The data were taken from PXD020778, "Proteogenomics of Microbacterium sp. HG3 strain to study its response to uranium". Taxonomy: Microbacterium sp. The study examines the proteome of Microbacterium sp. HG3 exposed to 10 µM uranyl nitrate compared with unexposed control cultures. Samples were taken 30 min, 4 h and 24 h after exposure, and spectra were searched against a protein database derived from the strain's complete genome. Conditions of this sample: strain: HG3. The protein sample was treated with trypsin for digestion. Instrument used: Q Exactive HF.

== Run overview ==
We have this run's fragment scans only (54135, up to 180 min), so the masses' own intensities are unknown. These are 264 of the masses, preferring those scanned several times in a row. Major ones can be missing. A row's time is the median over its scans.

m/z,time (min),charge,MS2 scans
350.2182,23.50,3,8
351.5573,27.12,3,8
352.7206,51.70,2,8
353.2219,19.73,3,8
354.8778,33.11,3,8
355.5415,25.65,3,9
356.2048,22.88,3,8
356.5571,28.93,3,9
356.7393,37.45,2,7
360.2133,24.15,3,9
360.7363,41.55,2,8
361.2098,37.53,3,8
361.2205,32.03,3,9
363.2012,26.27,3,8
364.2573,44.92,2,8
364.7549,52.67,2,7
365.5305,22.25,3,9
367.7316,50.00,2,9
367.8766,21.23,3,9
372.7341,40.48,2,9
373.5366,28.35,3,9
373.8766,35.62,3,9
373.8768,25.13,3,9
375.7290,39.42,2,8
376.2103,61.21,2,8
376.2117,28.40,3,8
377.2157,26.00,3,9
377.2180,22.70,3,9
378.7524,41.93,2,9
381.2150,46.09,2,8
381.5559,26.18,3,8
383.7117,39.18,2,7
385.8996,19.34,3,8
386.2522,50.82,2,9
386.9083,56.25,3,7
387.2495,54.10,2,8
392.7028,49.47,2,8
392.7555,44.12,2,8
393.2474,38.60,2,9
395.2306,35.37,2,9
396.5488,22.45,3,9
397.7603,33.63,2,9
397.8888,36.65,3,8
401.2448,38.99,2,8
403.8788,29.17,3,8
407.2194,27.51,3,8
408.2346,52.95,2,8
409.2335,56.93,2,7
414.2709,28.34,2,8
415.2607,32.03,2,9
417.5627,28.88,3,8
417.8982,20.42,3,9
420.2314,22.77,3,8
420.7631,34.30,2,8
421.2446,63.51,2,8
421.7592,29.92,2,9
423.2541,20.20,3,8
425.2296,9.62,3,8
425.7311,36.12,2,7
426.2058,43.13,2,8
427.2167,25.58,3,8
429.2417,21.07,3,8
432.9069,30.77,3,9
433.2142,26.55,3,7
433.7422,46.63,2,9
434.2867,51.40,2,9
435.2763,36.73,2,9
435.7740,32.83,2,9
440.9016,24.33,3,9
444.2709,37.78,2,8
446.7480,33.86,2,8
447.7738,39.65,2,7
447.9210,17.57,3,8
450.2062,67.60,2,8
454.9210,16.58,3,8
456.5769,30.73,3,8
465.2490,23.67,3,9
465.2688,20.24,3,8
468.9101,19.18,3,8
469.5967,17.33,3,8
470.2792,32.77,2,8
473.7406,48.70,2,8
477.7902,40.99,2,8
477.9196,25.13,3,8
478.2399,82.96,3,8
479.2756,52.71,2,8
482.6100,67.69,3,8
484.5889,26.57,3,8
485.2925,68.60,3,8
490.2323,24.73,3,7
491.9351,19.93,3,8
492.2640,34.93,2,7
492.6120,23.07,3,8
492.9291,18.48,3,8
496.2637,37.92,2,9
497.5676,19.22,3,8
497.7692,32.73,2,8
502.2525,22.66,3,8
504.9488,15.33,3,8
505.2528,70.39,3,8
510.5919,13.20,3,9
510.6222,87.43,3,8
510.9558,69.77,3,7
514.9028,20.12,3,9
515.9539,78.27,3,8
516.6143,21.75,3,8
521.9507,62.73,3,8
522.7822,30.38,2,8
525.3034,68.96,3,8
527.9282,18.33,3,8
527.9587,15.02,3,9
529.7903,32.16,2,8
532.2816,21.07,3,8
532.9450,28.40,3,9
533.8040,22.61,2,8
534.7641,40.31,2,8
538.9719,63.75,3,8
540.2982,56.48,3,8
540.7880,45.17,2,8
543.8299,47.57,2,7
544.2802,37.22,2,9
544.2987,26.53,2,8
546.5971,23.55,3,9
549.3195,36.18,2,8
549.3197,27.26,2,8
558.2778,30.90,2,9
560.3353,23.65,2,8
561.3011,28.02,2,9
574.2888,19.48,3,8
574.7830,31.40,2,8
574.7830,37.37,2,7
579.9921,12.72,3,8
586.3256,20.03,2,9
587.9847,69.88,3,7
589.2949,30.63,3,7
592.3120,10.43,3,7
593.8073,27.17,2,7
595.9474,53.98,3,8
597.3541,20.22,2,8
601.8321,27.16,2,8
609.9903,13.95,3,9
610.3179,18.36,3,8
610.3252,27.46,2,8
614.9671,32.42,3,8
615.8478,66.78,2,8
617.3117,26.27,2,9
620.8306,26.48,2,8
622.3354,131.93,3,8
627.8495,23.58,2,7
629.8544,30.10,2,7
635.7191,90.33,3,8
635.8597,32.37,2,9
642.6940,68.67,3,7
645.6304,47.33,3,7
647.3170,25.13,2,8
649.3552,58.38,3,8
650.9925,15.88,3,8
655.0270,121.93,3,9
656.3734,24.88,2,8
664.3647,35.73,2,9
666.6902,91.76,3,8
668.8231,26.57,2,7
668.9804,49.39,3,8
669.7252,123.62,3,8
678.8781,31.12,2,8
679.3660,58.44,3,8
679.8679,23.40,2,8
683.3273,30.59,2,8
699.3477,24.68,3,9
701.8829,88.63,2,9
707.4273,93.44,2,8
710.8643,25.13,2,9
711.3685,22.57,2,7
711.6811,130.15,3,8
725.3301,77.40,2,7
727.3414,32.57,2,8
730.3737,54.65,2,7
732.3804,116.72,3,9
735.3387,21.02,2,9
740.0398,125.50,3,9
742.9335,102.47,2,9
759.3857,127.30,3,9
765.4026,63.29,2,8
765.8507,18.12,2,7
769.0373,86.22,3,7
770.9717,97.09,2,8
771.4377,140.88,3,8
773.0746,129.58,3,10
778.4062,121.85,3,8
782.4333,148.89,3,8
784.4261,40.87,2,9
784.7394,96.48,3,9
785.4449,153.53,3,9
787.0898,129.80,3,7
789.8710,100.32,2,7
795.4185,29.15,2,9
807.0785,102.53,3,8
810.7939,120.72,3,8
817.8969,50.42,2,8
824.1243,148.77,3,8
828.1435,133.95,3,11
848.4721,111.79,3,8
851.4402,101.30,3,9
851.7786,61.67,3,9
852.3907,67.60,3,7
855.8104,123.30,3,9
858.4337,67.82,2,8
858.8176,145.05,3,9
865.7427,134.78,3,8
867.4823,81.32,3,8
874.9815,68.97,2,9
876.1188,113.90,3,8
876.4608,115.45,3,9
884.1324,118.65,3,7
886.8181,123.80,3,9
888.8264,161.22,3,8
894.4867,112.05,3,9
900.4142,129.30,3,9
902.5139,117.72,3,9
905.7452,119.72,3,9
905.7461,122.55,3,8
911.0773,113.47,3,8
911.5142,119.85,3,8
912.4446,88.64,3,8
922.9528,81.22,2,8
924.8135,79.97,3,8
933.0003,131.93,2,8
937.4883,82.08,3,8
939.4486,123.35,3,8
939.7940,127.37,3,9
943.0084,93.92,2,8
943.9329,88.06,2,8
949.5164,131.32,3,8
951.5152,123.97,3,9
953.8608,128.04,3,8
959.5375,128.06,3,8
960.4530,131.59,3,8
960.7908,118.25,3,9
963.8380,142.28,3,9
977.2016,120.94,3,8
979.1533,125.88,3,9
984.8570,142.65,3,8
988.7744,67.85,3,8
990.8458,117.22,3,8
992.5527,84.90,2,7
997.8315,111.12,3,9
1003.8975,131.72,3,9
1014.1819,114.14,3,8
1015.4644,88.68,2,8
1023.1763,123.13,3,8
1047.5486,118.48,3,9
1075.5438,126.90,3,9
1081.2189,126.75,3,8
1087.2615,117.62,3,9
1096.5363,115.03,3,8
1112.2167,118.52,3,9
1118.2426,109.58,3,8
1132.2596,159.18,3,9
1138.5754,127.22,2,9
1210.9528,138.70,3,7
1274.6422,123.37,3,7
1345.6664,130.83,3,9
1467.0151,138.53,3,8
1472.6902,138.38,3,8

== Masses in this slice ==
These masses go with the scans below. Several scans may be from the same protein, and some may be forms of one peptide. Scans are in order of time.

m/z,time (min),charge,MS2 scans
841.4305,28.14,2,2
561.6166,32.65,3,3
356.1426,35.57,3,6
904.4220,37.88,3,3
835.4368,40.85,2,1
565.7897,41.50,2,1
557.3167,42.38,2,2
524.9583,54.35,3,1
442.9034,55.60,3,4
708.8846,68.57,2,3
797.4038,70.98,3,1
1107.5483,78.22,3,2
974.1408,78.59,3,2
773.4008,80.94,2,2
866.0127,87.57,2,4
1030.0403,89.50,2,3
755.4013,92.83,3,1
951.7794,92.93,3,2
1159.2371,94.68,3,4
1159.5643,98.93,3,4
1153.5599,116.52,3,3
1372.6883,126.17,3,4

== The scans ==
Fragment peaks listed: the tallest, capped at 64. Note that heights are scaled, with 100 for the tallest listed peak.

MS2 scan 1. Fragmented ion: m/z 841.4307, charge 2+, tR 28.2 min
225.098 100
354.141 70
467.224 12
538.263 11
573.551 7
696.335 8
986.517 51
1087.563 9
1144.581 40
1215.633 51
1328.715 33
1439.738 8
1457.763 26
Sequence: SHEIAGTPTVEINGTR (0.90)
Marked peaks: b2 at 225.098, b3 at 354.141, b4 at 467.224, b5 at 538.263, b7 at 696.335, y9 at 986.517, y10 at 1087.563, y11 at 1144.581, y12 at 1215.633, y13 at 1328.715, y14-H2O at 1439.738, y14 at 1457.763

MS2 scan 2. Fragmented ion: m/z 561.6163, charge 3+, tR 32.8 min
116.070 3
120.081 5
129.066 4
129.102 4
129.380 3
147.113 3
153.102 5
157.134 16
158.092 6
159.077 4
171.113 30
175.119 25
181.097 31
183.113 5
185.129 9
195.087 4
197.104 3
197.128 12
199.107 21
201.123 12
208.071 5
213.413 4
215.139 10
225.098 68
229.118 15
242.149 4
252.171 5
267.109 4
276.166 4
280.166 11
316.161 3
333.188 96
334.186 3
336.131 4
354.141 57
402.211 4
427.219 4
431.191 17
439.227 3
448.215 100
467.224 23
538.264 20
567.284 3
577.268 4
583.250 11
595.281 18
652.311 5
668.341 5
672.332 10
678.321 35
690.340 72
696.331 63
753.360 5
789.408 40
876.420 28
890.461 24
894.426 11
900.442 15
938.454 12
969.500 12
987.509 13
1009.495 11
Relative to scan 1, the neutral mass is about 0.98 Da heavier. The peaks in common include that scan's b2, b3, b4, b5 and b7. Moved by the same mass: that scan's y9 to 987.509.
Sequence: SHEIAGTPTVEIN[+0.9840]GTR (0.99)
Marked peaks: internal AG at 129.066, internal IA-CO at 157.134, y1-NH3 at 158.092, internal GT at 159.077, internal TP-CO at 171.113, y1 at 175.119, internal TP-H2O at 181.097, internal TV-H2O at 183.113, internal IA at 185.129, a2 at 197.104, internal TP at 199.107, internal TV at 201.123, b2 at 225.098, internal VE at 229.118, internal IAG at 242.149, internal HE at 267.109, y2 at 276.166, y3-NH3 at 316.161, y3 at 333.188, b3-H2O at 336.131, b3 at 354.141, internal PTVE at 427.219, y4-NH3 at 431.191, a4 at 439.227, y4 at 448.215, b4 at 467.224, b5 at 538.264, a6 at 567.284, b6-H2O at 577.268, b6 at 595.281, a7 at 668.341, y6-H2O at 672.332, b7-H2O at 678.321, y6 at 690.340, b7 at 696.331, y7 at 789.408, b9-H2O at 876.420, y8 at 890.461, b9 at 894.426, y9-H2O at 969.500, y9 at 987.509

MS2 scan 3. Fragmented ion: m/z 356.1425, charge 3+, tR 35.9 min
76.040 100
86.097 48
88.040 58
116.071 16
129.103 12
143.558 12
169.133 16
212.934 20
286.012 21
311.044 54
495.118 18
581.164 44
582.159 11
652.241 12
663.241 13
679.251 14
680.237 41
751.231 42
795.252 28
Sequence: none found

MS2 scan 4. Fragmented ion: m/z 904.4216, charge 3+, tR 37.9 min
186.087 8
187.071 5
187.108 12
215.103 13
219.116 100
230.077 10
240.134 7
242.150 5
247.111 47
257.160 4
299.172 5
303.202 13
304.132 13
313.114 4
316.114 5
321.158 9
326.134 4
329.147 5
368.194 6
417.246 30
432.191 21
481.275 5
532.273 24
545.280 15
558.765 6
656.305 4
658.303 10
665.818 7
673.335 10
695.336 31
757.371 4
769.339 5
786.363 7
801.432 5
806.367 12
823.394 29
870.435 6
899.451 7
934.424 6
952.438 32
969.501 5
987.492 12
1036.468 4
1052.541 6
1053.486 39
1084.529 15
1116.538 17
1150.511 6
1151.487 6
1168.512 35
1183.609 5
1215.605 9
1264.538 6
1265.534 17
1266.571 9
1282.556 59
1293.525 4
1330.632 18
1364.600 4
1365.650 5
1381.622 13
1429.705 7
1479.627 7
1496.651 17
Sequence: M[+15.9949]VGQLQKGEEVDVNDTEQYDNGVK (0.99)
Marked peaks: internal GQ at 186.087, internal GE at 187.071, internal VD-CO at 187.108, internal VD at 215.103, a2 at 219.116, internal ND at 230.077, b3-CH4SO at 240.134, internal QL at 242.150, b2 at 247.111, internal QK at 257.160, internal GQL at 299.172, y3 at 303.202, b3 at 304.132, internal GEE at 316.114, internal DVN at 329.147, b4-CH4SO at 368.194, y4 at 417.246, b4 at 432.191, b5-CH4SO at 481.275, y5 at 532.273, b5 at 545.280, b6-NH3 at 656.305, b12^2 at 665.818, b6 at 673.335, y6 at 695.336, b7 at 801.432, y7-NH3 at 806.367, y7 at 823.394, y8-H2O at 934.424, y8 at 952.438, b9 at 987.492, y9-NH3 at 1036.468, b10-CH4SO at 1052.541, y9 at 1053.486, b10 at 1116.538, y10-H2O at 1150.511, y10-NH3 at 1151.487, y10 at 1168.512, b11 at 1215.605, y11-H2O at 1264.538, y11-NH3 at 1265.534, y11 at 1282.556, b12 at 1330.632, y12-NH3 at 1364.600, y12 at 1381.622, b13 at 1429.705, y13-NH3 at 1479.627, y13 at 1496.651

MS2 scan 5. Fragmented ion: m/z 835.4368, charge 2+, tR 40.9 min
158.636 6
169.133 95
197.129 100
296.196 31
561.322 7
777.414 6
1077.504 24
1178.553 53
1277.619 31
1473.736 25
Sequence: PVPVVTGQDSEVESVK (0.90)
Marked peaks: a2 at 169.133, b2 at 197.129, internal VPV at 296.196, y5 at 561.322, y10 at 1077.504, y11 at 1178.553, y12 at 1277.619, y14 at 1473.736

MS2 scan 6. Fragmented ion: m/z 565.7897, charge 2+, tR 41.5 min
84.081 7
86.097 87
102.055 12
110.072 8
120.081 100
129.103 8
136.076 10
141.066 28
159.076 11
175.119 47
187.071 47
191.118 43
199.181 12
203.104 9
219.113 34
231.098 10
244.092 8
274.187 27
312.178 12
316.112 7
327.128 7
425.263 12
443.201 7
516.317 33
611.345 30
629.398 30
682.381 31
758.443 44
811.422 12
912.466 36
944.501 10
Sequence: FATEAWLHR (0.99)
Marked peaks: immonium L/I at 86.097, immonium E at 102.055, immonium H at 110.072, immonium F at 120.081, y1 at 175.119, a2 at 191.118, internal TE-CO at 203.104, b2 at 219.113, internal TE at 231.098, y2 at 312.178, y3 at 425.263, y4 at 611.345, y5 at 682.381, y6 at 811.422, y7 at 912.466

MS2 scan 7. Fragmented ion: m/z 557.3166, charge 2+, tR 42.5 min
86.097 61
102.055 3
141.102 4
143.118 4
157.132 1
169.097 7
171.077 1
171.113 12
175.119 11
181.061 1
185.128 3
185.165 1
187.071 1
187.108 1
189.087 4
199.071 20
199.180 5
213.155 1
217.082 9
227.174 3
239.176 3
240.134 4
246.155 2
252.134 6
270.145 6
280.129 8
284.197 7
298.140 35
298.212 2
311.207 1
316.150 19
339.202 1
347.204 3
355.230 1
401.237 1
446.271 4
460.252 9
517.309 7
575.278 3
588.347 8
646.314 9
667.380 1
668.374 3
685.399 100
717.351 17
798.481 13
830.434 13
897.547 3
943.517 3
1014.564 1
Sequence: ESVLPAAVTAR (0.99)
Marked peaks: immonium L/I at 86.097, a1 at 102.055, internal PA-CO at 141.102, internal PA at 169.097, y1 at 175.119, internal SV at 187.108, a2 at 189.087, b2-H2O at 199.071, b2 at 217.082, internal PAA at 240.134, y2 at 246.155, b3-H2O at 298.140, b3 at 316.150, internal PAAV at 339.202, y3 at 347.204, y4 at 446.271, y5 at 517.309, y6 at 588.347, y7 at 685.399, y8 at 798.481, y9 at 897.547
Another precursor seems to contribute: VAILAADGVER [z=2] - b2 at 171.113, b3 at 284.197, y4 at 460.252, y5 at 575.278, y6 at 646.314, y7 at 717.351, y8 at 830.434, y9 at 943.517

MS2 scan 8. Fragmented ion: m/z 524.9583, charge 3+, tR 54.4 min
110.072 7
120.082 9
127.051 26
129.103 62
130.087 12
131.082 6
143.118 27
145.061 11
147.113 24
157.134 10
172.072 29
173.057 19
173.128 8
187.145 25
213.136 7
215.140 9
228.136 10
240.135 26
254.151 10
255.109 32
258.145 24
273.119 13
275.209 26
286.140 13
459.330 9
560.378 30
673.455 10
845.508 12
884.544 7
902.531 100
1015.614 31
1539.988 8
Sequence: DGINGTLGGDITALKK (0.99)
Marked peaks: y1-H2O at 129.103, y1-NH3 at 130.087, a2 at 145.061, y1 at 147.113, internal NG at 172.072, b2 at 173.057, internal TL-CO at 187.145, internal TL at 215.140, internal IN at 228.136, internal NGT-H2O at 255.109, a3 at 258.145, internal NGT at 273.119, y2 at 275.209, b3 at 286.140, y4 at 459.330, y5 at 560.378, y6 at 673.455, y8 at 845.508, y9 at 902.531, y10 at 1015.614

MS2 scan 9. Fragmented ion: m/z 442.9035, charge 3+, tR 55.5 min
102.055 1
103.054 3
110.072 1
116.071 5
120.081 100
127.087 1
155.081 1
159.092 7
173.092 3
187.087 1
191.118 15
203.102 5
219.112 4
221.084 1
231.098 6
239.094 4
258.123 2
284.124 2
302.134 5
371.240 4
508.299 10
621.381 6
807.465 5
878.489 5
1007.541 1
Compared with scan 6, this peptide measures about 196.12 Da heavier. The peaks in common include scan 6's b2. Shifted by that mass: scan 6's y1 to 371.240 (y3 here), y2 to 508.299 (y4 here), y3 to 621.381 (y5 here), y4 to 807.465 (y6 here), y5 to 878.489 (y7 here).
Sequence: FATEAWLHRVP (0.99)
Marked peaks: immonium E at 102.055, immonium H at 110.072, y1 at 116.071, immonium F at 120.081, internal AT-H2O at 155.081, immonium W at 159.092, internal AT at 173.092, a2 at 191.118, internal TE-CO at 203.102, b2 at 219.112, internal TE at 231.098, internal AW at 258.123, internal ATE-H2O at 284.124, internal ATE at 302.134, y3 at 371.240, y4 at 508.299, y5 at 621.381, y6 at 807.465, y7 at 878.489, y8 at 1007.541

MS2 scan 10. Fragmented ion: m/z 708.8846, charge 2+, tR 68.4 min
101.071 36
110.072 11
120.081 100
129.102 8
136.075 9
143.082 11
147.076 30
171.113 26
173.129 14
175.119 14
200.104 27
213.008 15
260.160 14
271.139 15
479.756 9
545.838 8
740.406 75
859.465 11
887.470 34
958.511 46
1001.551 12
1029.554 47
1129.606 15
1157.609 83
Sequence: ARLEAAQFAAQLGA (0.90)
Marked peaks: immonium Q at 101.071, immonium F at 120.081, internal AA at 143.082, y2 at 147.076, internal LG at 171.113, internal AQ at 200.104, y3 at 260.160, internal AAQ at 271.139, b9^2 at 479.756, b7 at 740.406, b8 at 887.470, b9 at 958.511, a10 at 1001.551, b10 at 1029.554, a11 at 1129.606, b11 at 1157.609

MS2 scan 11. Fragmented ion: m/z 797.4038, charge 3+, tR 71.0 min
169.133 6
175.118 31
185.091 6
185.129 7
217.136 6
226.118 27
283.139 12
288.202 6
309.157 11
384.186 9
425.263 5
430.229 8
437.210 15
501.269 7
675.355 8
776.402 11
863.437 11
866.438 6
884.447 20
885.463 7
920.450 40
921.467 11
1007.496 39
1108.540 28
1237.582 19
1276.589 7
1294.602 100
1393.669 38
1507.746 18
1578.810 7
Sequence: GPQTASSLAALVGETSGSTSYHLR (0.99)
Marked peaks: y1 at 175.118, internal LA at 185.129, internal PQ at 226.118, b3 at 283.139, y2 at 288.202, b4 at 384.186, y3 at 425.263, b5-H2O at 437.210, y5 at 675.355, y6 at 776.402, y7 at 863.437, b10-H2O at 866.438, b10 at 884.447, y8 at 920.450, y9 at 1007.496, y10 at 1108.540, y11 at 1237.582, y12-H2O at 1276.589, y12 at 1294.602, y13 at 1393.669

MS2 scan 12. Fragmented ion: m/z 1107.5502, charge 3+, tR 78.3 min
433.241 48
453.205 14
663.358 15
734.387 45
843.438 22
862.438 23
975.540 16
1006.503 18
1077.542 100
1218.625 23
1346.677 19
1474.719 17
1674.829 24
Sequence: AGFKPDVQYAPASNTVAEQQN[+0.9840]QIQAMVTGGAK (0.50) / AGFKPDVQYAPASNTVAEQQNQ[+0.9840]IQAMVTGGAK (0.35)
Positional isomers that this scan does not fully resolve.
Marked peaks, taking the likeliest candidate: y5 at 433.241, y7 at 663.358, y8 at 734.387, b8 at 843.438, y9 at 862.438, y10 at 975.540, b9 at 1006.503, b10 at 1077.542, y12 at 1218.625, y13 at 1346.677, y14 at 1474.719, y16 at 1674.829

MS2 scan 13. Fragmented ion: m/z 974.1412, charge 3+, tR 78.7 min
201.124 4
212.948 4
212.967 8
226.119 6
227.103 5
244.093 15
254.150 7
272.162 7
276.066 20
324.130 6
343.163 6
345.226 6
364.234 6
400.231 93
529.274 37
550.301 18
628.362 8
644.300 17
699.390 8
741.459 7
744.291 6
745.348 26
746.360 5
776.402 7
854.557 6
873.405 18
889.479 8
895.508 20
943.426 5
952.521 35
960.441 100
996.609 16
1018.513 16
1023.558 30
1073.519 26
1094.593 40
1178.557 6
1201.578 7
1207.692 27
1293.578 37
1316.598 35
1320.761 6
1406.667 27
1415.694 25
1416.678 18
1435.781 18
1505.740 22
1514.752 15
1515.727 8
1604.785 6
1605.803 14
Sequence: ILHADPELEC[+57.0215]DIVVDQLSQTDEPQR (0.99)
Marked peaks: internal LS at 201.124, internal PQ at 226.119, internal PE at 227.103, internal DQ at 244.093, internal C[+57.0215]D at 276.066, internal HAD at 324.130, internal VDQ at 343.163, b3 at 364.234, y3 at 400.231, y4 at 529.274, b5 at 550.301, y5 at 644.300, internal PELEC[+57.0215]D at 744.291, y6 at 745.348, b7 at 776.402, y7 at 873.405, b8 at 889.479, y8-NH3 at 943.426, y8 at 960.441, b9 at 1018.513, y9 at 1073.519, b10 at 1178.557, y10 at 1201.578, b11 at 1293.578, y11 at 1316.598, b12 at 1406.667, y12 at 1415.694, b13 at 1505.740, y13 at 1514.752, b14 at 1604.785

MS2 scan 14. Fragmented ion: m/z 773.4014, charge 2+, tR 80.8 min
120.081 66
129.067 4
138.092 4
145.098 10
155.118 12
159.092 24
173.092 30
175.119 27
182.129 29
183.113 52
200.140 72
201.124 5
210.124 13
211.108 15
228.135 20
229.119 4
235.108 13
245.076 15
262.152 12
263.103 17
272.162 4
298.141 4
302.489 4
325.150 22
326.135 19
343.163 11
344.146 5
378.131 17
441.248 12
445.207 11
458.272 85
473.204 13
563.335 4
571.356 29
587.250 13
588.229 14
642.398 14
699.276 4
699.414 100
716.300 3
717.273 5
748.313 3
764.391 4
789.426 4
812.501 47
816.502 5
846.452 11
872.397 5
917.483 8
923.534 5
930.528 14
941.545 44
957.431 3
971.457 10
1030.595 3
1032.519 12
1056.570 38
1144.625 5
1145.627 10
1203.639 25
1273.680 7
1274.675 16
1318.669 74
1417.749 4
Sequence: QVDFDELGALPVSR (0.99)
Marked peaks: immonium F at 120.081, internal GA at 129.067, y1 at 175.119, a2 at 200.140, b2-H2O at 210.124, b2-NH3 at 211.108, b2 at 228.135, internal DF-CO at 235.108, internal DE at 245.076, y2 at 262.152, internal DF at 263.103, b3-H2O at 325.150, b3-NH3 at 326.135, b3 at 343.163, internal DFD at 378.131, y4-NH3 at 441.248, y4 at 458.272, b4-NH3 at 473.204, y5 at 571.356, b5-H2O at 587.250, b5-NH3 at 588.229, y6 at 642.398, y7 at 699.414, b6-NH3 at 717.273, prec-H2O^2 at 764.391, y8 at 812.501, y9-H2O at 923.534, y9 at 941.545, b9-H2O at 957.431, y10 at 1056.570, y11 at 1203.639, y12 at 1318.669, y13 at 1417.749
Another precursor seems to contribute: EHGFGSGSLVWEDAGPEAVAFR [z=3] - y5 at 563.335, y7 at 789.426, y8 at 846.452, b9 at 872.397, y9 at 917.483, b10 at 971.457, y10 at 1032.519

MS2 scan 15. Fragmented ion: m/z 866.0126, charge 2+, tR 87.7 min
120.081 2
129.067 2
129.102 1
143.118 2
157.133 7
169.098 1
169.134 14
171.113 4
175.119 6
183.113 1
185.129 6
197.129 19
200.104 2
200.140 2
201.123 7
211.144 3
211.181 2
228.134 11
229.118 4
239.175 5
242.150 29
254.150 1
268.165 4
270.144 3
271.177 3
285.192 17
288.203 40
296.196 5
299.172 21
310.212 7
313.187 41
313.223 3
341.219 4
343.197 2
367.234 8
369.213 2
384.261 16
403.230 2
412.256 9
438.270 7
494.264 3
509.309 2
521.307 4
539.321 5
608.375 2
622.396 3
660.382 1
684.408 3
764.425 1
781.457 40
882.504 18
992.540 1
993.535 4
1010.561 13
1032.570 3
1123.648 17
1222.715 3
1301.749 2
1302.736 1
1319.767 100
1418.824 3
Sequence: ALGAVPVLQTPPAIDIR (0.99)
Marked peaks: internal GA at 129.067, internal LG-CO at 143.118, a2 at 157.133, internal PA at 169.098, internal VP-CO at 169.134, internal LG at 171.113, y1 at 175.119, b2 at 185.129, internal VP at 197.129, internal ID-CO at 201.123, internal GAV at 228.134, internal ID at 229.118, b3 at 242.150, internal AVP at 268.165, y2-NH3 at 271.177, a4 at 285.192, y2 at 288.203, internal VPV at 296.196, internal PVL at 310.212, b4 at 313.187, internal VLQ at 341.219, internal LQT at 343.197, internal AVPV at 367.234, a5 at 384.261, y3 at 403.230, b5 at 412.256, internal PVLQ at 438.270, internal PPAID at 494.264, b6 at 509.309, internal PVLQT at 539.321, b7 at 608.375, y12^2 at 660.382, y6 at 684.408, y7-NH3 at 764.425, y7 at 781.457, y8 at 882.504, y9-NH3 at 993.535, y9 at 1010.561, y10 at 1123.648, y11 at 1222.715, y12-H2O at 1301.749, y12-NH3 at 1302.736, y12 at 1319.767, y13 at 1418.824

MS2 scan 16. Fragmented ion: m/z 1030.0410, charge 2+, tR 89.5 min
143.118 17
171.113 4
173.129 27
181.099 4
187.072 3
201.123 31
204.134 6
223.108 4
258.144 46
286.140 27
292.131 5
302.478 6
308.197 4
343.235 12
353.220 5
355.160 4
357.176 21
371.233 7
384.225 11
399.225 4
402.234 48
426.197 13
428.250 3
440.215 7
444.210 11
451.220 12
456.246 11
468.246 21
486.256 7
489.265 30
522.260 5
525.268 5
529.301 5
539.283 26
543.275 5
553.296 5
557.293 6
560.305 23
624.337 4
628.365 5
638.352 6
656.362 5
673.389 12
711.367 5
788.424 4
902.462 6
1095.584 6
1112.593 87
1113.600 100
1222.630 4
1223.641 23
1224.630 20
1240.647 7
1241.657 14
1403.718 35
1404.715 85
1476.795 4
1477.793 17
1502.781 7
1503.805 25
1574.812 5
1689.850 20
Sequence: SLGIDAVYQPLNDIASPTGK (0.99)
Marked peaks: internal LG-CO at 143.118, internal LG at 171.113, a2 at 173.129, internal DA at 187.072, b2 at 201.123, y2 at 204.134, b3 at 258.144, internal GID at 286.140, internal YQ at 292.131, a4 at 343.235, b4-H2O at 353.220, internal GIDA at 357.176, b4 at 371.233, y4-H2O at 384.225, internal LGID at 399.225, y4 at 402.234, internal PLND at 440.215, internal LNDI at 456.246, b5-H2O at 468.246, b5 at 486.256, y5 at 489.265, a6 at 529.301, b6-H2O at 539.283, y6-NH3 at 543.275, internal PLNDI at 553.296, b6 at 557.293, y6 at 560.305, internal PLNDIA at 624.337, a7 at 628.365, b7-H2O at 638.352, b7 at 656.362, y7 at 673.389, y8 at 788.424, y9 at 902.462, y11-NH3 at 1095.584, y11 at 1112.593, y11 isotope at 1113.600, y12-H2O at 1222.630, y12-NH3 at 1223.641, y12 at 1240.647, y13 at 1403.718, y14 at 1502.781

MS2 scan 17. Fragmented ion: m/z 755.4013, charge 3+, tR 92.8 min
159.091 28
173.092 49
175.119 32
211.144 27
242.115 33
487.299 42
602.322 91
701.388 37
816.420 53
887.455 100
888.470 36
Sequence: TASFPLVKN[+0.9840]GYVVADVDAALGR (0.90)
Marked peaks: b2 at 173.092, y1 at 175.119, internal PL at 211.144, b3-H2O at 242.115, y5 at 487.299, y6 at 602.322, y7 at 701.388, y8 at 816.420, y9 at 887.455

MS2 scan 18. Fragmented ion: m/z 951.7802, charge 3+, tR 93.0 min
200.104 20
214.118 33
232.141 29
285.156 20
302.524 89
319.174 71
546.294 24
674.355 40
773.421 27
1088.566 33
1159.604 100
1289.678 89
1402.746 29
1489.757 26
Sequence: SVSDELGSMATNSDGSGVASDLVQQVSGR (0.90)
Marked peaks: y2 at 232.141, y3 at 319.174, y5 at 546.294, y6 at 674.355, y7 at 773.421, y10 at 1088.566, y11 at 1159.604, y14 at 1402.746

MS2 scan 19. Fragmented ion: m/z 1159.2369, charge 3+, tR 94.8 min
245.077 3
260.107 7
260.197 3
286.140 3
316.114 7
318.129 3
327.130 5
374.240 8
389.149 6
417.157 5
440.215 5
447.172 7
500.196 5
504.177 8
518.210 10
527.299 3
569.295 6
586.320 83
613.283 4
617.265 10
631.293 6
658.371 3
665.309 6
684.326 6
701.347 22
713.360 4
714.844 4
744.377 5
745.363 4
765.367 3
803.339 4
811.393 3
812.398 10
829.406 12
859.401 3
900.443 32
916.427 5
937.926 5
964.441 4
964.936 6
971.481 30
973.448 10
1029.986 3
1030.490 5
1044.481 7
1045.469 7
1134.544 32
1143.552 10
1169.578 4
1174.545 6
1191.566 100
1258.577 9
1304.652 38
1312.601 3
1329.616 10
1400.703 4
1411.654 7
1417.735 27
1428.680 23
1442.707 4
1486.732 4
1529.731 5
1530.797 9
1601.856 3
Sequence: C[+57.0215]VEDLKNGQVDAVTTDEAILIGYAAQDPDNLK (0.99)
Marked peaks: internal ED at 245.077, b2 at 260.107, y2 at 260.197, internal VDA at 286.140, internal DEA at 316.114, internal TTD at 318.129, internal PDN at 327.130, y3 at 374.240, b3 at 389.149, internal PDNL at 440.215, internal TTDE at 447.172, b4 at 504.177, y5-NH3 at 569.295, y5 at 586.320, b5 at 617.265, b12^2 at 665.309, y6-NH3 at 684.326, y6 at 701.347, b13^2 at 714.844, b6 at 745.363, b14^2 at 765.367, y7-H2O at 811.393, y7 at 829.406, b7 at 859.401, y8 at 900.443, b8 at 916.427, b17^2 at 937.926, b18-H2O^2 at 964.441, b18-NH3^2 at 964.936, y9 at 971.481, b18^2 at 973.448, b19^2 at 1029.986, b19^2 isotope at 1030.490, b9 at 1044.481, y10 at 1134.544, b10 at 1143.552, y11-NH3 at 1174.545, y11 at 1191.566, b11 at 1258.577, y12 at 1304.652, b12 at 1329.616, y13-NH3 at 1400.703, b13-NH3 at 1411.654, y13 at 1417.735, b13 at 1428.680, b14 at 1529.731, y15 at 1601.856

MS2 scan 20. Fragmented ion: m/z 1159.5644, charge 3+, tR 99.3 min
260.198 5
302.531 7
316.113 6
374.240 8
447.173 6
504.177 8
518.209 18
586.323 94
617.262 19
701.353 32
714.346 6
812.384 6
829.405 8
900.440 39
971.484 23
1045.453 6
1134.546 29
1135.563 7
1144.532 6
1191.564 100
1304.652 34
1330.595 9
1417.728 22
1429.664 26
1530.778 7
Against scan 19, this peptide measures about 0.98 Da heavier. Shared peaks include that scan's y6, y7, y8, y9, y10, y11, y12 and y13. Shifted by that mass: that scan's b10 to 1144.532, b12 to 1330.595, b13 to 1429.664.
Sequence: C[+57.0215]VEDLKN[+0.9840]GQVDAVTTDEAILIGYAAQDPDNLK (0.65) / C[+57.0215]VEDLKNGQ[+0.9840]VDAVTTDEAILIGYAAQDPDNLK (0.10)
Positional isomers that this scan does not fully resolve.
Marked peaks, taking the likeliest candidate: y2 at 260.198, internal DEA at 316.113, y3 at 374.240, internal TTDE at 447.173, b4 at 504.177, y5 at 586.323, b5 at 617.262, y6 at 701.353, y7-NH3 at 812.384, y7 at 829.405, y8 at 900.440, y9 at 971.484, y10 at 1134.546, b10 at 1144.532, y11 at 1191.564, y12 at 1304.652, b12 at 1330.595, y13 at 1417.728, b13 at 1429.664

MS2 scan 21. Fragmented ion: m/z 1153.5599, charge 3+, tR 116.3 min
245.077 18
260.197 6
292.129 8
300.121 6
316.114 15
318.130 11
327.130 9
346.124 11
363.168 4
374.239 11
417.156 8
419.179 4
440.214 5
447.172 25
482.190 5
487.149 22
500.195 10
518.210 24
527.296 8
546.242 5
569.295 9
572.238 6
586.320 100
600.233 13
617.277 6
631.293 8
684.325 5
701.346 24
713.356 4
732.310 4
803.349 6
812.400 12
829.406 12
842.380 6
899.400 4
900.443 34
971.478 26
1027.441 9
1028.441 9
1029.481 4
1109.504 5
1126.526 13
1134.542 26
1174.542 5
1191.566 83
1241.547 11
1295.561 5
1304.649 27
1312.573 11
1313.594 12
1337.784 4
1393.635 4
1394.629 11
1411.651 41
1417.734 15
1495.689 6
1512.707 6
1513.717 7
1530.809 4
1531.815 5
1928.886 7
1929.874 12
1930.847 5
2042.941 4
Compared with scan 19, this peptide measures about 17.03 Da lighter. Shared peaks include that scan's y6, y7, y8, y9, y10, y11, y12 and y13. Moved by the same mass: that scan's b4 to 487.149, b5 to 600.233, b7 to 842.380, b8 to 899.400, b10 to 1126.526.
Sequence: C[+39.9949]VEDLKNGQVDAVTTDEAILIGYAAQDPDNLK (0.70)
Marked peaks: internal ED at 245.077, y2 at 260.197, internal GYA at 292.129, internal TTD-H2O at 300.121, internal DEA at 316.114, internal TTD at 318.130, internal PDN at 327.130, internal TDE at 346.124, internal GYAA at 363.168, y3 at 374.239, internal PDNL at 440.214, internal TTDE at 447.172, b4 at 487.149, y5-NH3 at 569.295, a5 at 572.238, y5 at 586.320, b5 at 600.233, y6-NH3 at 684.325, y6 at 701.346, y7 at 829.406, b7 at 842.380, b8 at 899.400, y8 at 900.443, y9 at 971.478, b10-NH3 at 1109.504, b10 at 1126.526, y10 at 1134.542, y11-NH3 at 1174.542, y11 at 1191.566, b11 at 1241.547, b12-NH3 at 1295.561, y12 at 1304.649, b12 at 1312.573, b13-H2O at 1393.635, b13-NH3 at 1394.629, b13 at 1411.651, y13 at 1417.734, b14-NH3 at 1495.689, b14 at 1512.707, b14 isotope at 1513.717, y14 at 1530.809, y14 isotope at 1531.815

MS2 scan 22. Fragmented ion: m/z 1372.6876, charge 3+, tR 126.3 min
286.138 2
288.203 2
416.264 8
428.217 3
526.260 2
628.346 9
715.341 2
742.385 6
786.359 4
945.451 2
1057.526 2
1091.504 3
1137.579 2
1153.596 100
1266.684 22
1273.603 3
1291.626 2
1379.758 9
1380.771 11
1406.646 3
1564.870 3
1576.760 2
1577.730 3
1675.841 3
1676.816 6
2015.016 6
Sequence: KNDLDEAGTFTVDGLVADAAVGDYDALLLPGGTVNPDQLR (0.90)
Marked peaks: internal DGL at 286.138, y2 at 288.203, y3 at 416.264, internal PGGTVN at 526.260, y5 at 628.346, y6 at 742.385, b7 at 786.359, b10 at 1091.504, y11 at 1153.596, y12 at 1266.684, b12-H2O at 1273.603, b12 at 1291.626, y13 at 1379.758, y13 isotope at 1380.771, b13 at 1406.646, b15 at 1576.760, b16 at 1675.841

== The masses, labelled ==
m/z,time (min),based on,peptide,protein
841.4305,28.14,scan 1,SHEIAGTPTVEINGTR,-
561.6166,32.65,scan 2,SHEIAGTPTVEIN[+0.9840]GTR,-
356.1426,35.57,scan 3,unlabelled,-
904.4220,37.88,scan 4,M[+15.9949]VGQLQKGEEVDVNDTEQYDNGVK,xylF
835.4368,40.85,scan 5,PVPVVTGQDSEVESVK,xylF
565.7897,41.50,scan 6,FATEAWLHR,Biotin/lipoate A/B protein ligase family protein (A0AAJ5VAB9)
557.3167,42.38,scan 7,ESVLPAAVTAR,-
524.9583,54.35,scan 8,DGINGTLGGDITALKK,-
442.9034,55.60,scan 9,FATEAWLHRVP,Biotin/lipoate A/B protein ligase family protein (A0AAJ5VAB9)
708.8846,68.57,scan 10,ARLEAAQFAAQLGA,-
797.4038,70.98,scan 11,GPQTASSLAALVGETSGSTSYHLR,Helix-turn-helix domain-containing protein (A0ACD4B9Y9)
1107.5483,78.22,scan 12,AGFKPDVQYAPASNTVAEQQN[+0.9840]QIQAMVTGGAK (site uncertain),xylF
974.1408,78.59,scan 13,ILHADPELEC[+57.0215]DIVVDQLSQTDEPQR,-
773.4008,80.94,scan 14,QVDFDELGALPVSR,-
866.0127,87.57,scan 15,ALGAVPVLQTPPAIDIR,-
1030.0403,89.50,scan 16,SLGIDAVYQPLNDIASPTGK,Biotin/lipoate A/B protein ligase family protein (A0AAJ5VAB9)
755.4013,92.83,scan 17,TASFPLVKN[+0.9840]GYVVADVDAALGR,-
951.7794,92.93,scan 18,SVSDELGSMATNSDGSGVASDLVQQVSGR,-
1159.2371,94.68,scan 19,C[+57.0215]VEDLKNGQVDAVTTDEAILIGYAAQDPDNLK,-
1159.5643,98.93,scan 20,C[+57.0215]VEDLKN[+0.9840]GQVDAVTTDEAILIGYAAQDPDNLK (uncertain),-
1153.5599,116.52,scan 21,C[+39.9949]VEDLKNGQVDAVTTDEAILIGYAAQDPDNLK (uncertain),-
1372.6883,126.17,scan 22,KNDLDEAGTFTVDGLVADAAVGDYDALLLPGGTVNPDQLR,-

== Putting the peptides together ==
- Scans 4, 5 and 12: 3 peptides of Sugar ABC transporter substrate-binding protein (xylF, A0A4Y4BA09, Microbacterium maritypicum). These scans cover residues 73-104, 273-288 and 313-336 of its 371 residues.
- Scans 6, 9 and 16: 3 peptides of Biotin/lipoate A/B protein ligase family protein (PWF71_15000, A0AAJ5VAB9, Microbacterium maritypicum). These scans cover residues 219-238 and 339-349 of its 349 residues.